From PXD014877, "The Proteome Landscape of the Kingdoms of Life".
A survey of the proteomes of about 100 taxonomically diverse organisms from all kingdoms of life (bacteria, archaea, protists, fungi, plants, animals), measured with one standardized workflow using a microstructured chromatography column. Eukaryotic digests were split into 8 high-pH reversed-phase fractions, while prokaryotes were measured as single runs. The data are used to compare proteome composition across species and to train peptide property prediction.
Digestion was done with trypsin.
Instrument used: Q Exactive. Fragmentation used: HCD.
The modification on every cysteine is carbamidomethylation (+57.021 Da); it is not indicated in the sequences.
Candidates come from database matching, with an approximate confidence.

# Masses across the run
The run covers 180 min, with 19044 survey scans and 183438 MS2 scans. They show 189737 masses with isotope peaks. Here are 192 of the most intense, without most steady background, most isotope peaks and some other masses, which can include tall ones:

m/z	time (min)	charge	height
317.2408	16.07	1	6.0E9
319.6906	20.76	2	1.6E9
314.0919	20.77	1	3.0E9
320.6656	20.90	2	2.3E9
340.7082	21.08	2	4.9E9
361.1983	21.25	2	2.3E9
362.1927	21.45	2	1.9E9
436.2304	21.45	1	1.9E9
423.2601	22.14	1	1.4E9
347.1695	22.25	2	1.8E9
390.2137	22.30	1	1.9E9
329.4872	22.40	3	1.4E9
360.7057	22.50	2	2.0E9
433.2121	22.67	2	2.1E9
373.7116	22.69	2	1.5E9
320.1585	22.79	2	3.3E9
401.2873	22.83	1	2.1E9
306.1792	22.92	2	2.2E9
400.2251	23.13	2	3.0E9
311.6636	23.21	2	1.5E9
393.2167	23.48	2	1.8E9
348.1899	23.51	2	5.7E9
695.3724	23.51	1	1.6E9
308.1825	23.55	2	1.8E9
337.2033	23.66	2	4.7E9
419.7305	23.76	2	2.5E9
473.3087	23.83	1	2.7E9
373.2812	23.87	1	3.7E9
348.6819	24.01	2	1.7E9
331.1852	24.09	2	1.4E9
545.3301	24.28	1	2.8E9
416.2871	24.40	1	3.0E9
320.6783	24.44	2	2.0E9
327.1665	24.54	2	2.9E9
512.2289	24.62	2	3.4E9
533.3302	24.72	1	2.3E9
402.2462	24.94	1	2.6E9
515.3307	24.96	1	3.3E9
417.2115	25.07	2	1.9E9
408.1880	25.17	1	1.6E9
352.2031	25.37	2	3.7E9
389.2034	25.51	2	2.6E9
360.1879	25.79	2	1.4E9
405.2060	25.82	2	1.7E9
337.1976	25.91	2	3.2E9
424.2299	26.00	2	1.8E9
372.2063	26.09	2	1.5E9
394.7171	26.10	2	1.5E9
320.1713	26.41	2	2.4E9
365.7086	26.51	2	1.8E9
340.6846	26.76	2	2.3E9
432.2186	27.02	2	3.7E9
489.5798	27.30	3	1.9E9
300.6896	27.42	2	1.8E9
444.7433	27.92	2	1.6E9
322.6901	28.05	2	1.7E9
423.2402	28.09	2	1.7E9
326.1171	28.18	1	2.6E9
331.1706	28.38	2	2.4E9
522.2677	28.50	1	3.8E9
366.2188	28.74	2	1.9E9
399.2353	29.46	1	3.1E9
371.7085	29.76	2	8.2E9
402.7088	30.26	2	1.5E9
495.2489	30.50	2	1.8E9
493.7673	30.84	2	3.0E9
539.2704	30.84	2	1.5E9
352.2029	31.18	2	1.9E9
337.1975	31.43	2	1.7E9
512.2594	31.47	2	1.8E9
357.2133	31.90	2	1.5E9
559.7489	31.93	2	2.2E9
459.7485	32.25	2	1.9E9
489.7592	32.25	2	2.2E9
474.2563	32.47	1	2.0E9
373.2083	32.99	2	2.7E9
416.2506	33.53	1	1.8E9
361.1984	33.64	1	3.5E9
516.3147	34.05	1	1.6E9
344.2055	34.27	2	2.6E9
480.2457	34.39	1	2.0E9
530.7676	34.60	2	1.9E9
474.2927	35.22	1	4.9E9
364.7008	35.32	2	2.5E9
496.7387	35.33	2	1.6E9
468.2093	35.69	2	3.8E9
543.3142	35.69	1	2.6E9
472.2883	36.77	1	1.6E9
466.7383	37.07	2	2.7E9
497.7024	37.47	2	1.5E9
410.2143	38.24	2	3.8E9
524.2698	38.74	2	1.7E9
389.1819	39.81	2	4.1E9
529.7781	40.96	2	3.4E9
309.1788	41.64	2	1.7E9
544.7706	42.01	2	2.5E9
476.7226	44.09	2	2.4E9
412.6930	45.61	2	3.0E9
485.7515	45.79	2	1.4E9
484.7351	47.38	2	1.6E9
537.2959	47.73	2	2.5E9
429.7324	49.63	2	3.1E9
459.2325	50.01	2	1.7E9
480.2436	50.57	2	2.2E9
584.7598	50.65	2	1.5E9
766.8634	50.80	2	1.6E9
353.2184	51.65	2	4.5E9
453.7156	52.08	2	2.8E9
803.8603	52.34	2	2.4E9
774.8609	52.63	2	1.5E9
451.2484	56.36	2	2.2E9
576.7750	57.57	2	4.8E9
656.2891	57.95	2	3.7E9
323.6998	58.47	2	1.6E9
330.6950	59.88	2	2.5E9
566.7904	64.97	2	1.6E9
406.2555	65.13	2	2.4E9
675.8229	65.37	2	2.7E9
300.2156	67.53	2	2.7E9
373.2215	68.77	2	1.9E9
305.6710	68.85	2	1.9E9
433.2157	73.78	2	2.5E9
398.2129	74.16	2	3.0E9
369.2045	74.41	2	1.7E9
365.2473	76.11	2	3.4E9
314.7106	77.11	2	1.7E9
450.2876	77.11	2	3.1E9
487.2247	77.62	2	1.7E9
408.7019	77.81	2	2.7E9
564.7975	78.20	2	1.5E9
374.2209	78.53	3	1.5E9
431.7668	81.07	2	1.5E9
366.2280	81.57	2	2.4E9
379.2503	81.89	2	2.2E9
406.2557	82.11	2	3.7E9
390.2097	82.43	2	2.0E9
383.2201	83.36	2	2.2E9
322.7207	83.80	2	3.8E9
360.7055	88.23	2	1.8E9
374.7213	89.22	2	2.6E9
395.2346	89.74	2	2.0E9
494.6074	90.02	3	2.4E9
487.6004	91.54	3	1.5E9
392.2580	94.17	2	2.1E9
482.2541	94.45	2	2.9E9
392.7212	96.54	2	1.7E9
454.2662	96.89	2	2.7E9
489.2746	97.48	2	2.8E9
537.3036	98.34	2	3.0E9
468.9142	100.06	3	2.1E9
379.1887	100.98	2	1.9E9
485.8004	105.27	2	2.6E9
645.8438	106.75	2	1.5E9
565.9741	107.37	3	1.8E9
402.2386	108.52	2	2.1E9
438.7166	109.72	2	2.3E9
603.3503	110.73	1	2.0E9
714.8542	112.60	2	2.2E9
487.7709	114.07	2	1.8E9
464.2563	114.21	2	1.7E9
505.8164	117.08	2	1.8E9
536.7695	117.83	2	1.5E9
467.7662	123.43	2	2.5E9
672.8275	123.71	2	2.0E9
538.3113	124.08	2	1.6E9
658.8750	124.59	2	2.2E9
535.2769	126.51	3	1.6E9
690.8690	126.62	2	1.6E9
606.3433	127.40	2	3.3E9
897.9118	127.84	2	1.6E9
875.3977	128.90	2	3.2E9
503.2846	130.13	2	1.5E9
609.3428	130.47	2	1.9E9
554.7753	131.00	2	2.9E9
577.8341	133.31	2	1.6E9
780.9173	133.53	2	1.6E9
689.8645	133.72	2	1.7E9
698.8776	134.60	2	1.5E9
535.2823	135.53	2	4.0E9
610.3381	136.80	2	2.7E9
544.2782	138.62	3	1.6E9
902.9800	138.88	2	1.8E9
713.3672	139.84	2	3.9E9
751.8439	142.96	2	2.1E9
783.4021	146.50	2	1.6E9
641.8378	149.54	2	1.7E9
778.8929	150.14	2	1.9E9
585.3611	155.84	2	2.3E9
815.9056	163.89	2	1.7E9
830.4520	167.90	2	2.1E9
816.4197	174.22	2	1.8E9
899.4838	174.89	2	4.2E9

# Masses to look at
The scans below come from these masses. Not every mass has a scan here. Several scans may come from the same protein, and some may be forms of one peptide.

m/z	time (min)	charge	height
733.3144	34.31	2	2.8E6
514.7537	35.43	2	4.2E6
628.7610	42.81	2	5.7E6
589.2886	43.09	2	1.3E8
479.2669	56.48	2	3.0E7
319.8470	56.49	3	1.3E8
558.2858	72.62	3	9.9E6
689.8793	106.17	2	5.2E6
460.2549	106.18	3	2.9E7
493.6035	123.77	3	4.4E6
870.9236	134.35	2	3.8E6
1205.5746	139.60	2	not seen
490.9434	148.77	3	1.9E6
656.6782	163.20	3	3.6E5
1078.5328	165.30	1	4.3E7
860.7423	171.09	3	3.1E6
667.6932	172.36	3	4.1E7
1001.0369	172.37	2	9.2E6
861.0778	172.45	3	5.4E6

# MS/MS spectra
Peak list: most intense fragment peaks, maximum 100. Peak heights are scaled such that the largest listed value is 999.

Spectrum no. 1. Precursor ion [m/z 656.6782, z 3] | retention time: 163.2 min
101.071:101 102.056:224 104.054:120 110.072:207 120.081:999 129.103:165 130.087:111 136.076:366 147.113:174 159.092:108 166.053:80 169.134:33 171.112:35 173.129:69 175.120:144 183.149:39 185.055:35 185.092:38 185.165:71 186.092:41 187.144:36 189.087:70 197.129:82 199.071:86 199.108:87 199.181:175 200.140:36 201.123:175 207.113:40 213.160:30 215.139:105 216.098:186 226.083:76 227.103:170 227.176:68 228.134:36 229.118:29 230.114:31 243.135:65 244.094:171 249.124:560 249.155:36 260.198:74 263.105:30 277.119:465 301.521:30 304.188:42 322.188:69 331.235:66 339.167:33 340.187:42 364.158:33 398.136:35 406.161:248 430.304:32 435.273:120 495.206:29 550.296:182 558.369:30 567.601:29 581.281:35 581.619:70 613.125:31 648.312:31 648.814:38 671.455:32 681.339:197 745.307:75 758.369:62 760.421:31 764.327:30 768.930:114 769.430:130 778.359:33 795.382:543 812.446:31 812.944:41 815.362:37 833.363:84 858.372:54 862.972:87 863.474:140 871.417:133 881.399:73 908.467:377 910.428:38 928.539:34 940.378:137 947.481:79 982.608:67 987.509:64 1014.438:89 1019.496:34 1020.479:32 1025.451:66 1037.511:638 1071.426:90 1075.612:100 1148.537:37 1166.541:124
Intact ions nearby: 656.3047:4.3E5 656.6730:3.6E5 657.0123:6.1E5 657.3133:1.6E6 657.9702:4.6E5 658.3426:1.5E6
Leading candidate: NETSPNHLFQELQVAIK, almost certain
Source protein: Ankyrin repeat and fibronectin type-III domain-containing protein 1-like (ANKFN1L, A0A8V0Z946)
Ion assignments: 101.071: imm(Q), 102.056: imm(E), 110.072: imm(H), 120.081: imm(F), 129.103: y1-H2O, 130.087: y1-NH3, 147.113: y1, 216.098: a2, 226.083: b2-H2O, 244.094: b2, 260.198: y2, 331.235: y3, 430.304: y4, 558.369: y5, 671.455: y6, 760.421: y13-NH3^2, 768.930: y13^2, 769.430: y13^2+i, 812.446: y14^2, 812.944: y14^2+i, 862.972: y15^2, 863.474: y15^2+i, 928.539: y8, 1075.612: y9
Likely interfering peptide: FEELNMDLFR (2+), giving 175.120: y1, 277.119: b2, 322.188: y2, 406.161: b3, 435.273: y3, 550.296: y4, 681.339: y5, 764.327: b6, 795.382: y6, 908.467: y7, 1037.511: y8

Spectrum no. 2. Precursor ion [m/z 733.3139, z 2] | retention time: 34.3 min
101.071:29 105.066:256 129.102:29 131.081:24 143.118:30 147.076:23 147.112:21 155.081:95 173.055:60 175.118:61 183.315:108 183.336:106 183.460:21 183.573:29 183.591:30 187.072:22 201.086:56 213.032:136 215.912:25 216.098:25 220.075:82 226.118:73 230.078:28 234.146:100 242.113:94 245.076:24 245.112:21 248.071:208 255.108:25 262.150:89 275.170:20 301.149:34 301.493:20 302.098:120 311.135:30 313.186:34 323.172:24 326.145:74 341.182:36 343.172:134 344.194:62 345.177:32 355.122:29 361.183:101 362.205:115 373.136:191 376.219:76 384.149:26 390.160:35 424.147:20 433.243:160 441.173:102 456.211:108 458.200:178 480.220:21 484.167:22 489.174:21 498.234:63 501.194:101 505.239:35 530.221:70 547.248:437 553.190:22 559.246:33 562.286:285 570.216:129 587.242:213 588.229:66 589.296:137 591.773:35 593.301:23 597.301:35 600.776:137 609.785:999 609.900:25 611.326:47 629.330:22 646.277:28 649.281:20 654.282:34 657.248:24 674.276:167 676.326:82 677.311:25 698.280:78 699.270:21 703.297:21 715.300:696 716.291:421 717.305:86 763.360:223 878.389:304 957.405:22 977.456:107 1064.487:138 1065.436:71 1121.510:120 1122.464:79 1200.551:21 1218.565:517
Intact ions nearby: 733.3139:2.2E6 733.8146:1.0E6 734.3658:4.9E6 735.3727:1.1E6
Leading candidate: SCPGSVDSSPTESR, almost certain
Source protein: Ankyrin repeat and fibronectin type-III domain-containing protein 1-like (ANKFN1L, A0A8V0Z946)
Ion assignments: 175.118: y1, 220.075: a2, 242.113: int PGS, 248.071: b2, 262.150: y2, 341.182: int PGSV, 456.211: int PGSVD, 489.174: b5, 589.296: y5, 600.776: y12-H2O^2, 609.785: y12^2, 676.326: y6, 763.360: y7, 878.389: y8, 977.456: y9, 1064.487: y10, 1121.510: y11, 1200.551: y12-H2O, 1218.565: y12

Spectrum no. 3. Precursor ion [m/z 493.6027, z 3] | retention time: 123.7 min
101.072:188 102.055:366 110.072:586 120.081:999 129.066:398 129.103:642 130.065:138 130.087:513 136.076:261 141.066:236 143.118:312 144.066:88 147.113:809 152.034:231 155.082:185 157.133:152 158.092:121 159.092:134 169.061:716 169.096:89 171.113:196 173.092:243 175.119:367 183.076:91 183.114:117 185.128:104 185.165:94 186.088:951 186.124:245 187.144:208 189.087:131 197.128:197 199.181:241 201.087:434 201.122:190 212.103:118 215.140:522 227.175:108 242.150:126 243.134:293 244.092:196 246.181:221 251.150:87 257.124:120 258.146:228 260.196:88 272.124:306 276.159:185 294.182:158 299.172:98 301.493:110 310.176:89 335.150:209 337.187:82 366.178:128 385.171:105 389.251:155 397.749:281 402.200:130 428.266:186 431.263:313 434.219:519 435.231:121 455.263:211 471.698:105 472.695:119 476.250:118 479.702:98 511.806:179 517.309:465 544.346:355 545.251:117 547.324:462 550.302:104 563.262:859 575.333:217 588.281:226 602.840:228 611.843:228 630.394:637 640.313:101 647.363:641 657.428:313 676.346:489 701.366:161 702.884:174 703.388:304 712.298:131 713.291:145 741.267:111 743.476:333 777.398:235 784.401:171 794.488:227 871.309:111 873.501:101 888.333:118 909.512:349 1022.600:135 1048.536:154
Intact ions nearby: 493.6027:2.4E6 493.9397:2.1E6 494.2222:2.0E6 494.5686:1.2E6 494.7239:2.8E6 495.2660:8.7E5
Leading candidate: GQAEALDHLLGQVK, almost certain
Source protein: Ankyrin repeat and fibronectin type-III domain-containing protein 1-like (ANKFN1L, A0A8V0Z946)
Ion assignments: 101.072: imm(Q), 102.055: imm(E), 110.072: imm(H), 129.103: y1-H2O, 130.087: y1-NH3, 147.113: y1, 158.092: a2, 169.061: b2-NH3, 186.088: b2, 246.181: y2, 257.124: b3, 272.124: int AEA, 299.172: int LGQ, 366.178: int LDH, 397.749: y7^2, 431.263: y4, 455.263: y8^2, 511.806: y9^2, 544.346: y5, 547.324: y10^2, 602.840: y11-H2O^2, 611.843: y11^2, 647.363: y12^2, 657.428: y6, 702.884: y13-NH3^2, 794.488: y7, 909.512: y8, 1022.600: y9, 1048.536: b10

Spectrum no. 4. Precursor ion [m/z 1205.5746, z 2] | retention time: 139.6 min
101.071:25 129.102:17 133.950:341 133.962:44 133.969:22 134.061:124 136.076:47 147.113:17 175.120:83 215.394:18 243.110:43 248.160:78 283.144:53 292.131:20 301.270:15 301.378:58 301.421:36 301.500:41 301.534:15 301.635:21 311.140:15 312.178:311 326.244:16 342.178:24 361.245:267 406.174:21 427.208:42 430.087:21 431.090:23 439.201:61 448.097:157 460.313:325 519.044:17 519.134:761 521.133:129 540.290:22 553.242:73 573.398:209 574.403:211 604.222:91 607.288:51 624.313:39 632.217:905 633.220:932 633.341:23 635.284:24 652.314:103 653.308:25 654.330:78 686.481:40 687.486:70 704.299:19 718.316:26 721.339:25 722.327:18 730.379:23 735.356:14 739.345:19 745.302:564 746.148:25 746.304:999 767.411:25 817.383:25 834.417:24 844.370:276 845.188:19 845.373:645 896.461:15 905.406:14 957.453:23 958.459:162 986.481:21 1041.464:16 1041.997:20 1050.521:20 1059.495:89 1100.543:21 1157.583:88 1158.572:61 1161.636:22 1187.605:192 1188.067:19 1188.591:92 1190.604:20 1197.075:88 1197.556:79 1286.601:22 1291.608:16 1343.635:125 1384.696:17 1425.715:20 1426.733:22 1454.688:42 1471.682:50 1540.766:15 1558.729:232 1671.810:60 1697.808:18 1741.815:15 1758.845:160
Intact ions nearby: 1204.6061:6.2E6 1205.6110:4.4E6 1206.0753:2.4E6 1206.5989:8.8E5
Leading candidate: FYQNVSISQGEGGFEINLDHR, almost certain
Source protein: ATP synthase mitochondrial F1 complex assembly factor 2 (ATPAF2, Q1LZ96, Bos taurus)
Ion assignments: 101.071: imm(Q), 136.076: imm(Y), 175.120: y1, 283.144: a2, 311.140: b2, 312.178: y2, 427.208: y3, 439.201: b3, 540.290: y4, 553.242: b4, 624.313: a5, 635.284: b5-NH3, 652.314: b5, 654.330: y5, 721.339: b6-H2O, 722.327: b6-NH3, 739.345: b6, 767.411: y6, 834.417: b7-H2O, 896.461: y7, 986.481: y18^2, 1041.997: y19-NH3^2, 1050.521: y19^2, 1100.543: y9, 1157.583: y10, 1197.075: parent-NH3^2, 1286.601: y11, 1343.635: y12, 1454.688: y13-NH3, 1471.682: y13, 1558.729: y14, 1671.810: y15, 1741.815: y16-NH3, 1758.845: y16

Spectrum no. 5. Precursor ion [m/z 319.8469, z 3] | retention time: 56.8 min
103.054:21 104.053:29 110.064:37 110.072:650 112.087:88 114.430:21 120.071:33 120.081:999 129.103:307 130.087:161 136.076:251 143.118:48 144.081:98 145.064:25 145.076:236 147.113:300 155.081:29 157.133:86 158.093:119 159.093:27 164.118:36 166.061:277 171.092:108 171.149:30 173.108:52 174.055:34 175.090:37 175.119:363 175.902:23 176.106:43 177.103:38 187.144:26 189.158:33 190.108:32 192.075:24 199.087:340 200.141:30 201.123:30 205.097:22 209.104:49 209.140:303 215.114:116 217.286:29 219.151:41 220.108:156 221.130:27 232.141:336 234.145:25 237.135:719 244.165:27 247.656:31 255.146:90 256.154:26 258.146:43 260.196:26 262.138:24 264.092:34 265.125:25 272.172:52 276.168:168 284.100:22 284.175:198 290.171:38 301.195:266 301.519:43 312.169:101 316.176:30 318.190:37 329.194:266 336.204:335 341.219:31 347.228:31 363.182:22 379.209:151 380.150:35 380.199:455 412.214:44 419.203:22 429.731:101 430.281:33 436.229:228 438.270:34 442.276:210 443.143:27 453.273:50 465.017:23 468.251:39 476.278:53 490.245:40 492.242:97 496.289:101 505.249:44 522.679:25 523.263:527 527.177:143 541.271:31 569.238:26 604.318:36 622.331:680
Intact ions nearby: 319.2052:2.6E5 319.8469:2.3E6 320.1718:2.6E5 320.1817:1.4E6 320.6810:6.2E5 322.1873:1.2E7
Leading candidate: VVHVSGFGR, almost certain
Source protein: Dihydrolipoyl dehydrogenase (RCJMB04_3f8, Q5ZM32)
Ion assignments: 110.072: imm(H), 112.087: imm(R-NH3), 120.081: imm(F), 158.093: y1-NH3, 171.149: a2, 175.119: y1, 177.103: int GF-CO, 190.108: y3^2, 205.097: int GF, 209.140: int VH-CO, 215.114: y2-NH3, 232.141: y2, 237.135: int VH, 262.138: y5^2, 290.171: b6^2, 318.190: b3-H2O, 336.204: b3, 379.209: y3, 380.199: y7^2, 419.203: y4-NH3, 429.731: y8^2, 436.229: y4, 505.249: y5-H2O, 523.263: y5, 604.318: y6-H2O, 622.331: y6

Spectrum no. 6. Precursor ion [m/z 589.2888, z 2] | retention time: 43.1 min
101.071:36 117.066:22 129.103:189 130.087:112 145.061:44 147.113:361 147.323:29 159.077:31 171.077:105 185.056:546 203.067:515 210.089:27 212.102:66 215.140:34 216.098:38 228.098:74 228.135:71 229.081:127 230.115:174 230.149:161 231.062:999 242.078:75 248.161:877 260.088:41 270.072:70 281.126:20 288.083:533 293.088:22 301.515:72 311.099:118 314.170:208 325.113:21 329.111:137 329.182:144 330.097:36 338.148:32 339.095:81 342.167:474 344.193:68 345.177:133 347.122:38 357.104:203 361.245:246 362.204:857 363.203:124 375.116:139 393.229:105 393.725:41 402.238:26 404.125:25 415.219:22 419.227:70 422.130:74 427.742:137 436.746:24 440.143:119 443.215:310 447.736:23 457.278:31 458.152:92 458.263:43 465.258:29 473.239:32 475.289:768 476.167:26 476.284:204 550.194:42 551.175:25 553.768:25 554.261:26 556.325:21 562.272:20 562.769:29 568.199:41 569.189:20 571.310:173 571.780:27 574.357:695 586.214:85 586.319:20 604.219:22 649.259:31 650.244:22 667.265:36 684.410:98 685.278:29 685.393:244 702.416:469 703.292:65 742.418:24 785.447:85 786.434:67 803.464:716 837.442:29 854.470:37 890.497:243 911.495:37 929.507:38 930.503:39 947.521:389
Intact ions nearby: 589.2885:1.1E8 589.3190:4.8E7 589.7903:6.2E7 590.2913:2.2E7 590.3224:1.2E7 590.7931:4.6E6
Leading candidate: DDGSTQVINTK, almost certain
Source protein: Dihydrolipoyl dehydrogenase (RCJMB04_3f8, Q5ZM32)
Ion assignments: 101.071: imm(Q), 117.066: int GS-CO, 129.103: y1-H2O, 130.087: y1-NH3, 145.061: int GS, 147.113: y1, 203.067: a2, 212.102: int TQ-H2O, 216.098: int NT, 228.135: int QV, 230.115: int TQ, 230.149: y2-H2O, 231.062: b2, 248.161: y2, 260.088: a3, 270.072: b3-H2O, 288.083: b3, 329.182: int TQV, 344.193: y3-H2O, 345.177: y3-NH3, 347.122: a4, 357.104: b4-H2O, 362.204: y3, 375.116: b4, 393.229: y7-H2O^2, 393.725: y7-NH3^2, 402.238: y7^2, 436.746: y8-H2O^2, 457.278: y4-H2O, 458.152: b5-H2O, 458.263: y4-NH3, 465.258: y9-H2O^2, 475.289: y4, 476.167: b5, 574.357: y5, 586.214: b6-H2O, 604.219: b6, 684.410: y6-H2O, 685.278: b7-H2O, 685.393: y6-NH3, 702.416: y6, 703.292: b7, 785.447: y7-H2O, 786.434: y7-NH3, 803.464: y7, 890.497: y8, 929.507: y9-H2O, 930.503: y9-H2O+i, 947.521: y9

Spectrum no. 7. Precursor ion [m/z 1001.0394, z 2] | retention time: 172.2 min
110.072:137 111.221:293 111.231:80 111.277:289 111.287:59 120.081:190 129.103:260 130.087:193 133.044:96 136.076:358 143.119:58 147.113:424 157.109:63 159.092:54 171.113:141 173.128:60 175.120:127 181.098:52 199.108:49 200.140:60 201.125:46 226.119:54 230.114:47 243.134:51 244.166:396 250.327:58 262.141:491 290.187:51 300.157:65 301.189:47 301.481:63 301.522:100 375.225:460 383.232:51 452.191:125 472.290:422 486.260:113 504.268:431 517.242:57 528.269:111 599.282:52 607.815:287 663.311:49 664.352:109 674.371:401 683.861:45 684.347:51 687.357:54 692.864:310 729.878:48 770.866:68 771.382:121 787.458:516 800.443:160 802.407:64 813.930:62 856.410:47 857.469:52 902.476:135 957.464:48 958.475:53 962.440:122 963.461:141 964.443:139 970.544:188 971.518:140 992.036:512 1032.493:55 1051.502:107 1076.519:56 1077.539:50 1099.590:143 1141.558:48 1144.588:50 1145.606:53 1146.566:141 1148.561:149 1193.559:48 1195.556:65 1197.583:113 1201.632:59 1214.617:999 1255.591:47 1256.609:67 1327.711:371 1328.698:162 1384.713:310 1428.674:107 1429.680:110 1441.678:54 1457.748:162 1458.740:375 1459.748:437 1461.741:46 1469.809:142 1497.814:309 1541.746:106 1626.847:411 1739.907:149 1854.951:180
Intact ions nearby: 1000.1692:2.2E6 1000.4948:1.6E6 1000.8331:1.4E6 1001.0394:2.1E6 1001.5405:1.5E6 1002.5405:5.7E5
Leading candidate: RPFTANLGLEDIGIELDK, almost certain
Source protein: Dihydrolipoyl dehydrogenase (RCJMB04_3f8, Q5ZM32)
Ion assignments: 120.081: imm(F), 129.103: y1-H2O, 130.087: y1-NH3, 143.119: int LG-CO, 147.113: y1, 171.113: int LG, 243.134: int LE, 262.141: y2, 300.157: int GLE, 375.225: y3, 486.260: y4-H2O, 504.268: y4, 607.815: b11^2, 664.352: b12^2, 674.371: y6, 683.861: b13-H2O^2, 684.347: b13-NH3^2, 687.357: b6, 692.864: b13^2, 787.458: y7, 800.443: b7, 813.930: b15^2, 857.469: b8, 902.476: y8, 970.544: b9, 992.036: parent-H2O^2, 1099.590: b10, 1197.583: b11-NH3, 1201.632: y11, 1214.617: b11, 1327.711: b12, 1384.713: b13, 1469.809: a14, 1497.814: b14, 1626.847: b15, 1739.907: b16, 1854.951: b17

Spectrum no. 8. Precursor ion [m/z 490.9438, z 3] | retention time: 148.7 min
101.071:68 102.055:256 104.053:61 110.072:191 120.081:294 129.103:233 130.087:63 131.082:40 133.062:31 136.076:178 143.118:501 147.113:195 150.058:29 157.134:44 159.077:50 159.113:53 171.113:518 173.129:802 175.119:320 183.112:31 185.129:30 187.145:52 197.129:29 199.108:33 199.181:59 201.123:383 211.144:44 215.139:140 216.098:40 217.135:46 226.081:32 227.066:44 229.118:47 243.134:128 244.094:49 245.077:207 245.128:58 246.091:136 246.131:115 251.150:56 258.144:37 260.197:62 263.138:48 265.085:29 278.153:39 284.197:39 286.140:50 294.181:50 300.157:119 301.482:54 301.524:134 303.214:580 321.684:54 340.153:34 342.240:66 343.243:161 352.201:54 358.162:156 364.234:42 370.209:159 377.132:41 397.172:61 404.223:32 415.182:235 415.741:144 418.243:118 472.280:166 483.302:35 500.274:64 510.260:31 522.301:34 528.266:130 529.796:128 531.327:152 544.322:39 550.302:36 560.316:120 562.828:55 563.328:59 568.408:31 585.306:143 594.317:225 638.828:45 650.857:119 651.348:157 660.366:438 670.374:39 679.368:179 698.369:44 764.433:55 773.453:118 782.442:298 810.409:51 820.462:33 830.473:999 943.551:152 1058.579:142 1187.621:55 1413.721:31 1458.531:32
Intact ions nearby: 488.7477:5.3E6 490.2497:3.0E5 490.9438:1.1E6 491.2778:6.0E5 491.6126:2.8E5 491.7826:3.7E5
Leading candidate: LGLEDIGIELDKR, almost certain
Source protein: Dihydrolipoyl dehydrogenase (RCJMB04_3f8, Q5ZM32)
Ion assignments: 102.055: imm(E), 143.118: a2, 171.113: b2, 175.119: y1, 201.123: int DI-CO, 215.139: int LE-CO, 227.066: int ED-H2O, 229.118: int DI, 243.134: int LE, 245.077: int ED, 284.197: b3, 286.140: int DIG, 300.157: int GLE, 303.214: y2, 321.684: y5-H2O^2, 340.153: int LED-H2O, 358.162: int LED, 415.182: int GLED, 415.741: y7^2, 418.243: y3, 472.280: y8^2, 500.274: a5, 510.260: b5-H2O, 528.266: b5, 529.796: y9^2, 531.327: y4, 585.306: y10-H2O^2, 594.317: y10^2, 650.857: y11^2, 660.366: y5, 670.374: a7, 679.368: y12^2, 698.369: b7, 773.453: y6, 830.473: y7, 943.551: y8, 1058.579: y9, 1187.621: y10

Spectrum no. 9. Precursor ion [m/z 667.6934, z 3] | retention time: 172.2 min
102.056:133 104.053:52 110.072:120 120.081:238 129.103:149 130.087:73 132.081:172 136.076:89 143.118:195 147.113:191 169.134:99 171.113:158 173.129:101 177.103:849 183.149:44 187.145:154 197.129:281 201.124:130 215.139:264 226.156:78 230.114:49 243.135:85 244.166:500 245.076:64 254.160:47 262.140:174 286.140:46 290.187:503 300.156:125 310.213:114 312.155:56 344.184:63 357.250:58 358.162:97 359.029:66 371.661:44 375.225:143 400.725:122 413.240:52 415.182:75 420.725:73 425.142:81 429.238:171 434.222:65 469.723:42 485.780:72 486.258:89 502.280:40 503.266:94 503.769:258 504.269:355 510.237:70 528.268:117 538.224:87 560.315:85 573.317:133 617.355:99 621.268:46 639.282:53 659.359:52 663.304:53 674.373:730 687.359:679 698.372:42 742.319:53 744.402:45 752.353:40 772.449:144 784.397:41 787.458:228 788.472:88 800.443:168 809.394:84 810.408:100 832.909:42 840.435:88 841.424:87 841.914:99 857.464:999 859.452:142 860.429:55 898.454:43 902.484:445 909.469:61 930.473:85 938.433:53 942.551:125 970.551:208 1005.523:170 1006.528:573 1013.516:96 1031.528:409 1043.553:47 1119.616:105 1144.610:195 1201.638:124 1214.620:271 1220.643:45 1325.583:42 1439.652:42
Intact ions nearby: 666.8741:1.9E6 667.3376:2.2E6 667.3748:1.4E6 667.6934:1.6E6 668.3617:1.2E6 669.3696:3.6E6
Same neutral mass as scan 7, in a different charge state and at about the same time. Recurring here: scan 7's y1, y2, y3, y4, y6, y7, y8 and y11.
Leading candidate: RPFTANLGLEDIGIELDK, almost certain
Source protein: Dihydrolipoyl dehydrogenase (RCJMB04_3f8, Q5ZM32)
Ion assignments: 102.056: imm(E), 120.081: imm(F), 129.103: y1-H2O, 130.087: y1-NH3, 143.118: int LG-CO, 147.113: y1, 171.113: int LG, 215.139: int LE-CO, 243.135: int LE, 245.076: int ED, 254.160: b2, 262.140: y2, 286.140: int DIG, 300.156: int GLE, 344.184: b6^2, 358.162: int LED, 375.225: y3, 400.725: b7^2, 413.240: int LGLE, 415.182: int GLED, 420.725: b8-NH3^2, 429.238: b8^2, 485.780: b9^2, 486.258: y4-H2O, 502.280: b4, 504.269: y4, 573.317: b5, 617.355: y5, 659.359: a6, 674.373: y6, 687.359: b6, 772.449: a7, 787.458: y7, 800.443: b7, 840.435: b8-NH3, 857.464: b8, 902.484: y8, 942.551: a9, 970.551: b9, 1013.516: y9-H2O, 1031.528: y9, 1144.610: y10, 1201.638: y11, 1214.620: b11

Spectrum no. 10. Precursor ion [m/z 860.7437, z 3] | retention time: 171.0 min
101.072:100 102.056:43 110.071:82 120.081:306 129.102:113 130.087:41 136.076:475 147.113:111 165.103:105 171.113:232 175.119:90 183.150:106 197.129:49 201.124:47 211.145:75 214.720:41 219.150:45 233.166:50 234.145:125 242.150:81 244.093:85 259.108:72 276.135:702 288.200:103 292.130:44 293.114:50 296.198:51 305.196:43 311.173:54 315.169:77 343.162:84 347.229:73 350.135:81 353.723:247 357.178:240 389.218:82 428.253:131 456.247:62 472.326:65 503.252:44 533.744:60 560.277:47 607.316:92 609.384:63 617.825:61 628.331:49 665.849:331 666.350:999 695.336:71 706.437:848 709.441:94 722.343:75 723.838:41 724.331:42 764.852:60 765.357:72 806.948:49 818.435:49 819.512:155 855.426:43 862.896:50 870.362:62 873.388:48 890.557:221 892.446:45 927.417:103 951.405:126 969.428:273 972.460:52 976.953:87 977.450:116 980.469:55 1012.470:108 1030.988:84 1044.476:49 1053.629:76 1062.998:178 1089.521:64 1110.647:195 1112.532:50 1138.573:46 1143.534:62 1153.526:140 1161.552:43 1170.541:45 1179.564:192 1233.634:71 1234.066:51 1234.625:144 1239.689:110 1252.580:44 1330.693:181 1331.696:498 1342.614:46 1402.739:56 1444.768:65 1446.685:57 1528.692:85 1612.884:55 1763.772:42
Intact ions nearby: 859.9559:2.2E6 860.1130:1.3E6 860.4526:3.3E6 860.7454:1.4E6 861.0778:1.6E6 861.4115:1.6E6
Leading candidate: LGADVTAVEFMGHVGGM(ox)GIDMEISK, almost certain
Source protein: Dihydrolipoyl dehydrogenase (RCJMB04_3f8, Q5ZM32)
Ion assignments: 102.056: imm(E), 110.071: imm(H), 120.081: imm(F), 129.102: y1-H2O, 130.087: y1-NH3, 147.113: y1, 171.113: b2, 234.145: y2, 242.150: b3, 244.093: int GAD, 343.162: int GADV, 347.229: y3, 357.178: b4, 428.253: a5, 456.247: b5, 607.316: y5, 628.331: b7, 695.336: y13^2, 722.343: y6, 723.838: y14^2, 862.896: y16^2, 892.446: y8, 927.417: y17^2, 976.953: y18^2, 977.450: y18^2+i, 980.469: y19-CH4SO^2, 1012.470: y19^2, 1030.988: y20-CH4SO^2, 1062.998: y20^2, 1089.521: y11-CH4SO, 1112.532: y21^2, 1153.526: y11, 1234.066: y24^2, 1446.685: y14

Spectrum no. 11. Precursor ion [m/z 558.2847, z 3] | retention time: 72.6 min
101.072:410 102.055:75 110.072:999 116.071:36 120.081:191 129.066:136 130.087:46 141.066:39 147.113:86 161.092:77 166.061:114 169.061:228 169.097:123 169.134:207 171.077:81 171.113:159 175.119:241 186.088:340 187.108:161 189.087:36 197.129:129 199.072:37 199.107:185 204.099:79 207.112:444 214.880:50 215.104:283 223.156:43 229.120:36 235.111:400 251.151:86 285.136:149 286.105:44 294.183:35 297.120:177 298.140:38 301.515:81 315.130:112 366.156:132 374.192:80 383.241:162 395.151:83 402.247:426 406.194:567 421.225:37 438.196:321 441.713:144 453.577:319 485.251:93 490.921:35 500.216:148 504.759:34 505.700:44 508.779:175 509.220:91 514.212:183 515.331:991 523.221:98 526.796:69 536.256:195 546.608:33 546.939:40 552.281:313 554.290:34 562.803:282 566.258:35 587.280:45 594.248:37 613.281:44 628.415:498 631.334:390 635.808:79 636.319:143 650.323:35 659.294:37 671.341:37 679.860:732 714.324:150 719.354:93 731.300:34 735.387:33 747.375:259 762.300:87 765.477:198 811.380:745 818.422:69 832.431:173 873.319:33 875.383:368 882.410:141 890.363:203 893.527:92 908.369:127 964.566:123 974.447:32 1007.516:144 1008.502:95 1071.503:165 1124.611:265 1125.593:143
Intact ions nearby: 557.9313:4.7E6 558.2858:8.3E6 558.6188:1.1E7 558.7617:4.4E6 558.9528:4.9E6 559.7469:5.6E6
Leading candidate: EGQPHCAQHLLGGLR, almost certain
Source protein: NFKB inhibitor beta (NFKBIB, A0A8V0XWC2)
Ion assignments: 101.072: imm(Q), 102.055: a1, 110.072: imm(H), 169.061: b2-H2O, 171.113: int LG, 175.119: y1, 186.088: int GQ, 223.156: int HL-CO, 251.151: int HL, 297.120: b3-H2O, 315.130: b3, 383.241: y7^2, 395.151: int PHC, 402.247: y4, 453.577: y12^3, 514.212: b9-H2O^2, 515.331: y5, 523.221: b9^2, 552.281: parent-H2O^3, 554.290: y10-NH3^2, 562.803: y10^2, 594.248: int PHCAQ, 628.415: y6, 631.334: y11^2, 671.341: y12-NH3^2, 679.860: y12^2, 731.300: int PHCAQH, 762.300: b7-H2O, 765.477: y7, 890.363: b8-H2O, 893.527: y8, 908.369: b8, 964.566: y9, 1124.611: y10

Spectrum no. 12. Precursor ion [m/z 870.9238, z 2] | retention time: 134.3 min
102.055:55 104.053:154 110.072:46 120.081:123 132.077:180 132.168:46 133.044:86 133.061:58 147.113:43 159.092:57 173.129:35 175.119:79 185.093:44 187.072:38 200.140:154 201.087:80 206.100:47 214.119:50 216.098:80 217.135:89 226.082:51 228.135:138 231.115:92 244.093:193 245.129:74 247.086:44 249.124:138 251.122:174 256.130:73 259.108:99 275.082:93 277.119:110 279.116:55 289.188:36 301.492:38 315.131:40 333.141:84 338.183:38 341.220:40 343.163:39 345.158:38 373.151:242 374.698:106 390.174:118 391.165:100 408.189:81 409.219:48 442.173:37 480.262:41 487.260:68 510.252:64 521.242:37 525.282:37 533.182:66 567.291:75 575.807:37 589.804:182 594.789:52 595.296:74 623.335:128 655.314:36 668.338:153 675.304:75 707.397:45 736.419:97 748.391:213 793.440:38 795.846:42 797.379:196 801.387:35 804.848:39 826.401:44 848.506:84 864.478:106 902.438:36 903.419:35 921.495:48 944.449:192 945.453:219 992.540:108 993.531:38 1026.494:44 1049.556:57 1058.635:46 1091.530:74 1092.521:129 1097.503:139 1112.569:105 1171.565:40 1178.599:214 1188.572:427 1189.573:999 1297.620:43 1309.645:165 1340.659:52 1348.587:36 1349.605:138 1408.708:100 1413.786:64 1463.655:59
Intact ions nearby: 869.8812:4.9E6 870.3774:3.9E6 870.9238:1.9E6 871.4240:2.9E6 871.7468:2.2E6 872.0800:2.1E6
Leading candidate: MLGAHILGAGAGEMVNEA, almost certain
Source protein: Dihydrolipoyl dehydrogenase (RCJMB04_3f8, Q5ZM32)
Ion assignments: 102.055: imm(E), 104.053: imm(M), 110.072: imm(H), 201.087: y2-H2O, 217.135: a2, 245.129: b2, 315.131: y3-H2O, 333.141: y3, 343.163: int VNE, 345.158: int MVN, 510.252: b5, 525.282: b12^2, 589.804: b13^2, 623.335: b6, 736.419: b7, 793.440: b8, 826.401: b17^2, 864.478: b9, 921.495: b10, 992.540: b11, 1049.556: b12, 1178.599: b13, 1309.645: b14, 1408.708: b15

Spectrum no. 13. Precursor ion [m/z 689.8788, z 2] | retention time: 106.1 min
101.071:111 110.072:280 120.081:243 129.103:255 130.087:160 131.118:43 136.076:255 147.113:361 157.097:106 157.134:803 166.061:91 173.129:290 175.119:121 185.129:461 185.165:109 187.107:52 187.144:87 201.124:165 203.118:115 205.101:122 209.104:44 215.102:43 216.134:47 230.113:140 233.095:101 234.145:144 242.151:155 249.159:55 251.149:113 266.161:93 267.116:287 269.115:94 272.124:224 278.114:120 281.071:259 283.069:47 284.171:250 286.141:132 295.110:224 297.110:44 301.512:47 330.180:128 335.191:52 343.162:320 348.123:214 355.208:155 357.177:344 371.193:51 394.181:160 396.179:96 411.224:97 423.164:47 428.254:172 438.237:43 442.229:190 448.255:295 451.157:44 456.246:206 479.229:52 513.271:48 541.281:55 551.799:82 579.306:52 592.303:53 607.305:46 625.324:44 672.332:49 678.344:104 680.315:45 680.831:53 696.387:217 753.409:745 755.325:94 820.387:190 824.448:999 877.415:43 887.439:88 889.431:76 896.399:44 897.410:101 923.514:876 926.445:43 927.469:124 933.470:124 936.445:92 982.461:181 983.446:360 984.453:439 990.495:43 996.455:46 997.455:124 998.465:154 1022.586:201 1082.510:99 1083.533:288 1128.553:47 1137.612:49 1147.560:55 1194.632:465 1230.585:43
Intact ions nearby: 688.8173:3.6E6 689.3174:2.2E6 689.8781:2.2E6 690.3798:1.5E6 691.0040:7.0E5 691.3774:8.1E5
Leading candidate: AIGDVVAGPMLAHK, almost certain
Source protein: Dihydrolipoyl dehydrogenase (RCJMB04_3f8, Q5ZM32)
Ion assignments: 110.072: imm(H), 129.103: y1-H2O, 130.087: y1-NH3, 147.113: y1, 157.134: a2, 185.129: b2, 187.107: int DV-CO, 209.104: int AH, 215.102: int DV, 242.151: b3, 266.161: y2-H2O, 272.124: int GDV, 284.171: y2, 286.141: int IGD, 355.208: y3, 357.177: b4, 371.193: int GDVV, 428.254: a5, 438.237: b5-H2O, 456.246: b5, 696.387: y6, 753.409: y7, 824.448: y8, 923.514: y9, 1022.586: y10, 1137.612: y11, 1194.632: y12

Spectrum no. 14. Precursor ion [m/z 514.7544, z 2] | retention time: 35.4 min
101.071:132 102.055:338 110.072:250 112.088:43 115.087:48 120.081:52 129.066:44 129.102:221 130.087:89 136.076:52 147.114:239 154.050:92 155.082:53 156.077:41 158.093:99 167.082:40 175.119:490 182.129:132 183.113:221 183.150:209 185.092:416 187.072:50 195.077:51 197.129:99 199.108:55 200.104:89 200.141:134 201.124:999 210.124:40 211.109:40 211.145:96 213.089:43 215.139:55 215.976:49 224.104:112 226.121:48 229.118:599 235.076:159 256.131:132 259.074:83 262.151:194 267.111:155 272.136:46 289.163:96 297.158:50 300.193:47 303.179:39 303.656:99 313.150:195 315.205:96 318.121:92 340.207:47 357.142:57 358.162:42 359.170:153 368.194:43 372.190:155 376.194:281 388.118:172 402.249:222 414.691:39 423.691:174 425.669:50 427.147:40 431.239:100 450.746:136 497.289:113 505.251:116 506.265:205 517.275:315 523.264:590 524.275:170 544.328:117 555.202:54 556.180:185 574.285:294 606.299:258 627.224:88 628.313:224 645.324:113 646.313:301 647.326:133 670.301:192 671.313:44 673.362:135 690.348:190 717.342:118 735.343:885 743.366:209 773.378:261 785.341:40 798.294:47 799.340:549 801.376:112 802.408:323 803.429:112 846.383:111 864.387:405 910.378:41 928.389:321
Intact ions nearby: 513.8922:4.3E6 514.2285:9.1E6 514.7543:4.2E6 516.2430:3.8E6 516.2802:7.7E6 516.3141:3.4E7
Leading candidate: (ac)-AAAGAAPSGDAK, more likely than not
Source protein: NFKB inhibitor beta (NFKBIB, A0A8V0XWC2), if the peptide is right
Ion assignments: 129.102: y1-H2O, 130.087: y1-NH3, 147.114: y1, 167.082: b2-H2O, 185.092: b2, 200.104: int AAG, 200.141: y2-H2O, 201.124: y2-NH3, 256.131: b3, 297.158: int GAAP, 313.150: b4, 357.142: int PSGD, 372.190: y4-H2O, 574.285: y6, 645.324: y7, 773.378: y9, 864.387: b11-H2O

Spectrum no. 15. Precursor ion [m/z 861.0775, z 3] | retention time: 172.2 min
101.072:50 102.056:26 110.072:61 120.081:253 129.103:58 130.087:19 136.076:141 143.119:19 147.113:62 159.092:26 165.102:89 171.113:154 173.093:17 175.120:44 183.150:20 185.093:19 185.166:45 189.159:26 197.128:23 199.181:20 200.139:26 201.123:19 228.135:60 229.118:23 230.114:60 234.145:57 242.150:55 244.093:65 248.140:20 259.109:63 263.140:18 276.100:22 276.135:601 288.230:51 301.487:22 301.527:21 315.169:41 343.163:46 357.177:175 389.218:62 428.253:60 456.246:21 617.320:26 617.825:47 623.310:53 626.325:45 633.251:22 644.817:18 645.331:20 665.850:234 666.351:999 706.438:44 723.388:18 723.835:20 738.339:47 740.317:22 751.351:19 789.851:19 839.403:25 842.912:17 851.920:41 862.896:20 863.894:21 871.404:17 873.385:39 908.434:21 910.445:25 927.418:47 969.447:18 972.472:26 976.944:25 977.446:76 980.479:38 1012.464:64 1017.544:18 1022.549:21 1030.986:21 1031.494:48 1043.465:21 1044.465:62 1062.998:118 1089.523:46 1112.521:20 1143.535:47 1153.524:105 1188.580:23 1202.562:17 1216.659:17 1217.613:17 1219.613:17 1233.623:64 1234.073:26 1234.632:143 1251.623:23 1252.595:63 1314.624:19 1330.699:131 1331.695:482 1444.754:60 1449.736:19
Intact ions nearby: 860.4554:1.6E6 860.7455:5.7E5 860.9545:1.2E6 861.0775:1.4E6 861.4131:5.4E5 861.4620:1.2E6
Leading candidate: LGADVTAVEFMGHVGGMGIDM(ox)EISK isolated at M+1, almost certain
Source protein: Dihydrolipoyl dehydrogenase (RCJMB04_3f8, Q5ZM32)
Ion assignments: 102.056: imm(E), 110.072: imm(H), 120.081: imm(F), 129.103: y1-H2O, 130.087: y1-NH3, 143.119: a2, 147.113: y1, 171.113: b2, 234.145: y2, 242.150: b3, 244.093: int GAD, 343.163: int GADV, 357.177: b4, 428.253: a5, 456.246: b5, 623.310: y5, 723.835: y14^2, 738.339: y6, 862.896: y16^2, 908.434: y8, 927.418: y17^2, 976.944: y18^2, 977.446: y18^2+i, 1012.464: y19^2, 1062.998: y20^2, 1089.523: y11-CH4SO, 1112.521: y21^2, 1153.524: y11, 1234.073: y24^2, 1252.595: y12

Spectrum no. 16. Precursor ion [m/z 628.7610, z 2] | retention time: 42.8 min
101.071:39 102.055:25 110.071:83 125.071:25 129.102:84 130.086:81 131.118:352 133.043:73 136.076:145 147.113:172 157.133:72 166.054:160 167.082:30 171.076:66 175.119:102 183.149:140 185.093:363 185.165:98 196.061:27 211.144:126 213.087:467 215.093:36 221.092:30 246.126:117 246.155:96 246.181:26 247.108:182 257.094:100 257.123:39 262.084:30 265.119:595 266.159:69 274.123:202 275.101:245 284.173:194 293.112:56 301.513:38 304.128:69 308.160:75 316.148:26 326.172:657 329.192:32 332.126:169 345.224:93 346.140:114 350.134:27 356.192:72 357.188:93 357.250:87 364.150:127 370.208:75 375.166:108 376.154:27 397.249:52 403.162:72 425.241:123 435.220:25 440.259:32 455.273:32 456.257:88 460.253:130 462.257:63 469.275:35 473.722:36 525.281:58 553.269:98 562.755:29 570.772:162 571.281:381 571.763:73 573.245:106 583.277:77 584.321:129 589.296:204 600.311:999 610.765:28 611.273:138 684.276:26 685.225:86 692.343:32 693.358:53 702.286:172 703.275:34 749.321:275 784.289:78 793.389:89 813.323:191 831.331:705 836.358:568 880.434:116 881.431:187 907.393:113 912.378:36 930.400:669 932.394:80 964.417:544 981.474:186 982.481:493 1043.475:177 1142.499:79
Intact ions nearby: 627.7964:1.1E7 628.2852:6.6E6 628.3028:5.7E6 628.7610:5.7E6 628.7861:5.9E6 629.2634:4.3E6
Leading candidate: EYGASCEDVAR, almost certain
Source protein: Dihydrolipoyl dehydrogenase (RCJMB04_3f8, Q5ZM32)
Ion assignments: 102.055: a1, 133.043: imm(C(cam)), 136.076: imm(Y), 175.119: y1, 246.155: y2, 265.119: a2, 275.101: b2-H2O, 293.112: b2, 332.126: b3-H2O, 345.224: y3, 350.134: b3, 375.166: y6^2, 403.162: b4-H2O, 460.253: y4, 571.281: y5-H2O, 589.296: y5, 749.321: y6, 836.358: y7, 907.393: y8, 964.417: y9

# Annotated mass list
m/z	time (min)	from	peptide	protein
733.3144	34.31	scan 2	SCPGSVDSSPTESR	ANKFN1L
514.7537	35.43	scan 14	(ac)-AAAGAAPSGDAK (uncertain)	NFKBIB, if the peptide is right
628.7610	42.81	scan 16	EYGASCEDVAR	Dihydrolipoyl dehydrogenase (Q5ZM32)
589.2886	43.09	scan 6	DDGSTQVINTK	Dihydrolipoyl dehydrogenase (Q5ZM32)
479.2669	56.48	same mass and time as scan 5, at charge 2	VVHVSGFGR	Dihydrolipoyl dehydrogenase (Q5ZM32)
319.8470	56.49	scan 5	VVHVSGFGR	Dihydrolipoyl dehydrogenase (Q5ZM32)
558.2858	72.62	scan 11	EGQPHCAQHLLGGLR	NFKBIB
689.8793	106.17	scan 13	AIGDVVAGPMLAHK	Dihydrolipoyl dehydrogenase (Q5ZM32)
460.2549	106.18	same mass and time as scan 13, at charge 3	AIGDVVAGPMLAHK	Dihydrolipoyl dehydrogenase (Q5ZM32)
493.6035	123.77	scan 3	GQAEALDHLLGQVK	ANKFN1L
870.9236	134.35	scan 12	MLGAHILGAGAGEMVNEA	Dihydrolipoyl dehydrogenase (Q5ZM32)
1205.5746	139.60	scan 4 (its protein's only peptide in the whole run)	FYQNVSISQGEGGFEINLDHR	ATPAF2 (rests on one peptide)
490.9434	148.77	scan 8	LGLEDIGIELDKR	Dihydrolipoyl dehydrogenase (Q5ZM32)
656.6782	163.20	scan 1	NETSPNHLFQELQVAIK	ANKFN1L
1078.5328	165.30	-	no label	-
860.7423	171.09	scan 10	LGADVTAVEFMGHVGGM(ox)GIDMEISK	Dihydrolipoyl dehydrogenase (Q5ZM32)
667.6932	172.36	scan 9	RPFTANLGLEDIGIELDK	Dihydrolipoyl dehydrogenase (Q5ZM32)
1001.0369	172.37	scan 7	RPFTANLGLEDIGIELDK	Dihydrolipoyl dehydrogenase (Q5ZM32)
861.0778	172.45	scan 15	LGADVTAVEFMGHVGGMGIDM(ox)EISK isolated at M+1	Dihydrolipoyl dehydrogenase (Q5ZM32)

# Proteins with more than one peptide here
- Scans 1, 2 and 3: 3 peptides of Ankyrin repeat and fibronectin type-III domain-containing protein 1-like (ANKFN1L, A0A8V0Z946). These scans cover residues 554-567, 844-860 and 1178-1191 of its 1352 residues.
- Scans 5, 6, 7, 8, 9, 10, 12, 13, 15 and 16: 8 peptides of Dihydrolipoyl dehydrogenase (RCJMB04_3f8, Q5ZM32). These scans cover residues 146-154, 166-176, 234-258, 315-333, 351-364, 449-466 and 471-481 of its 508 residues.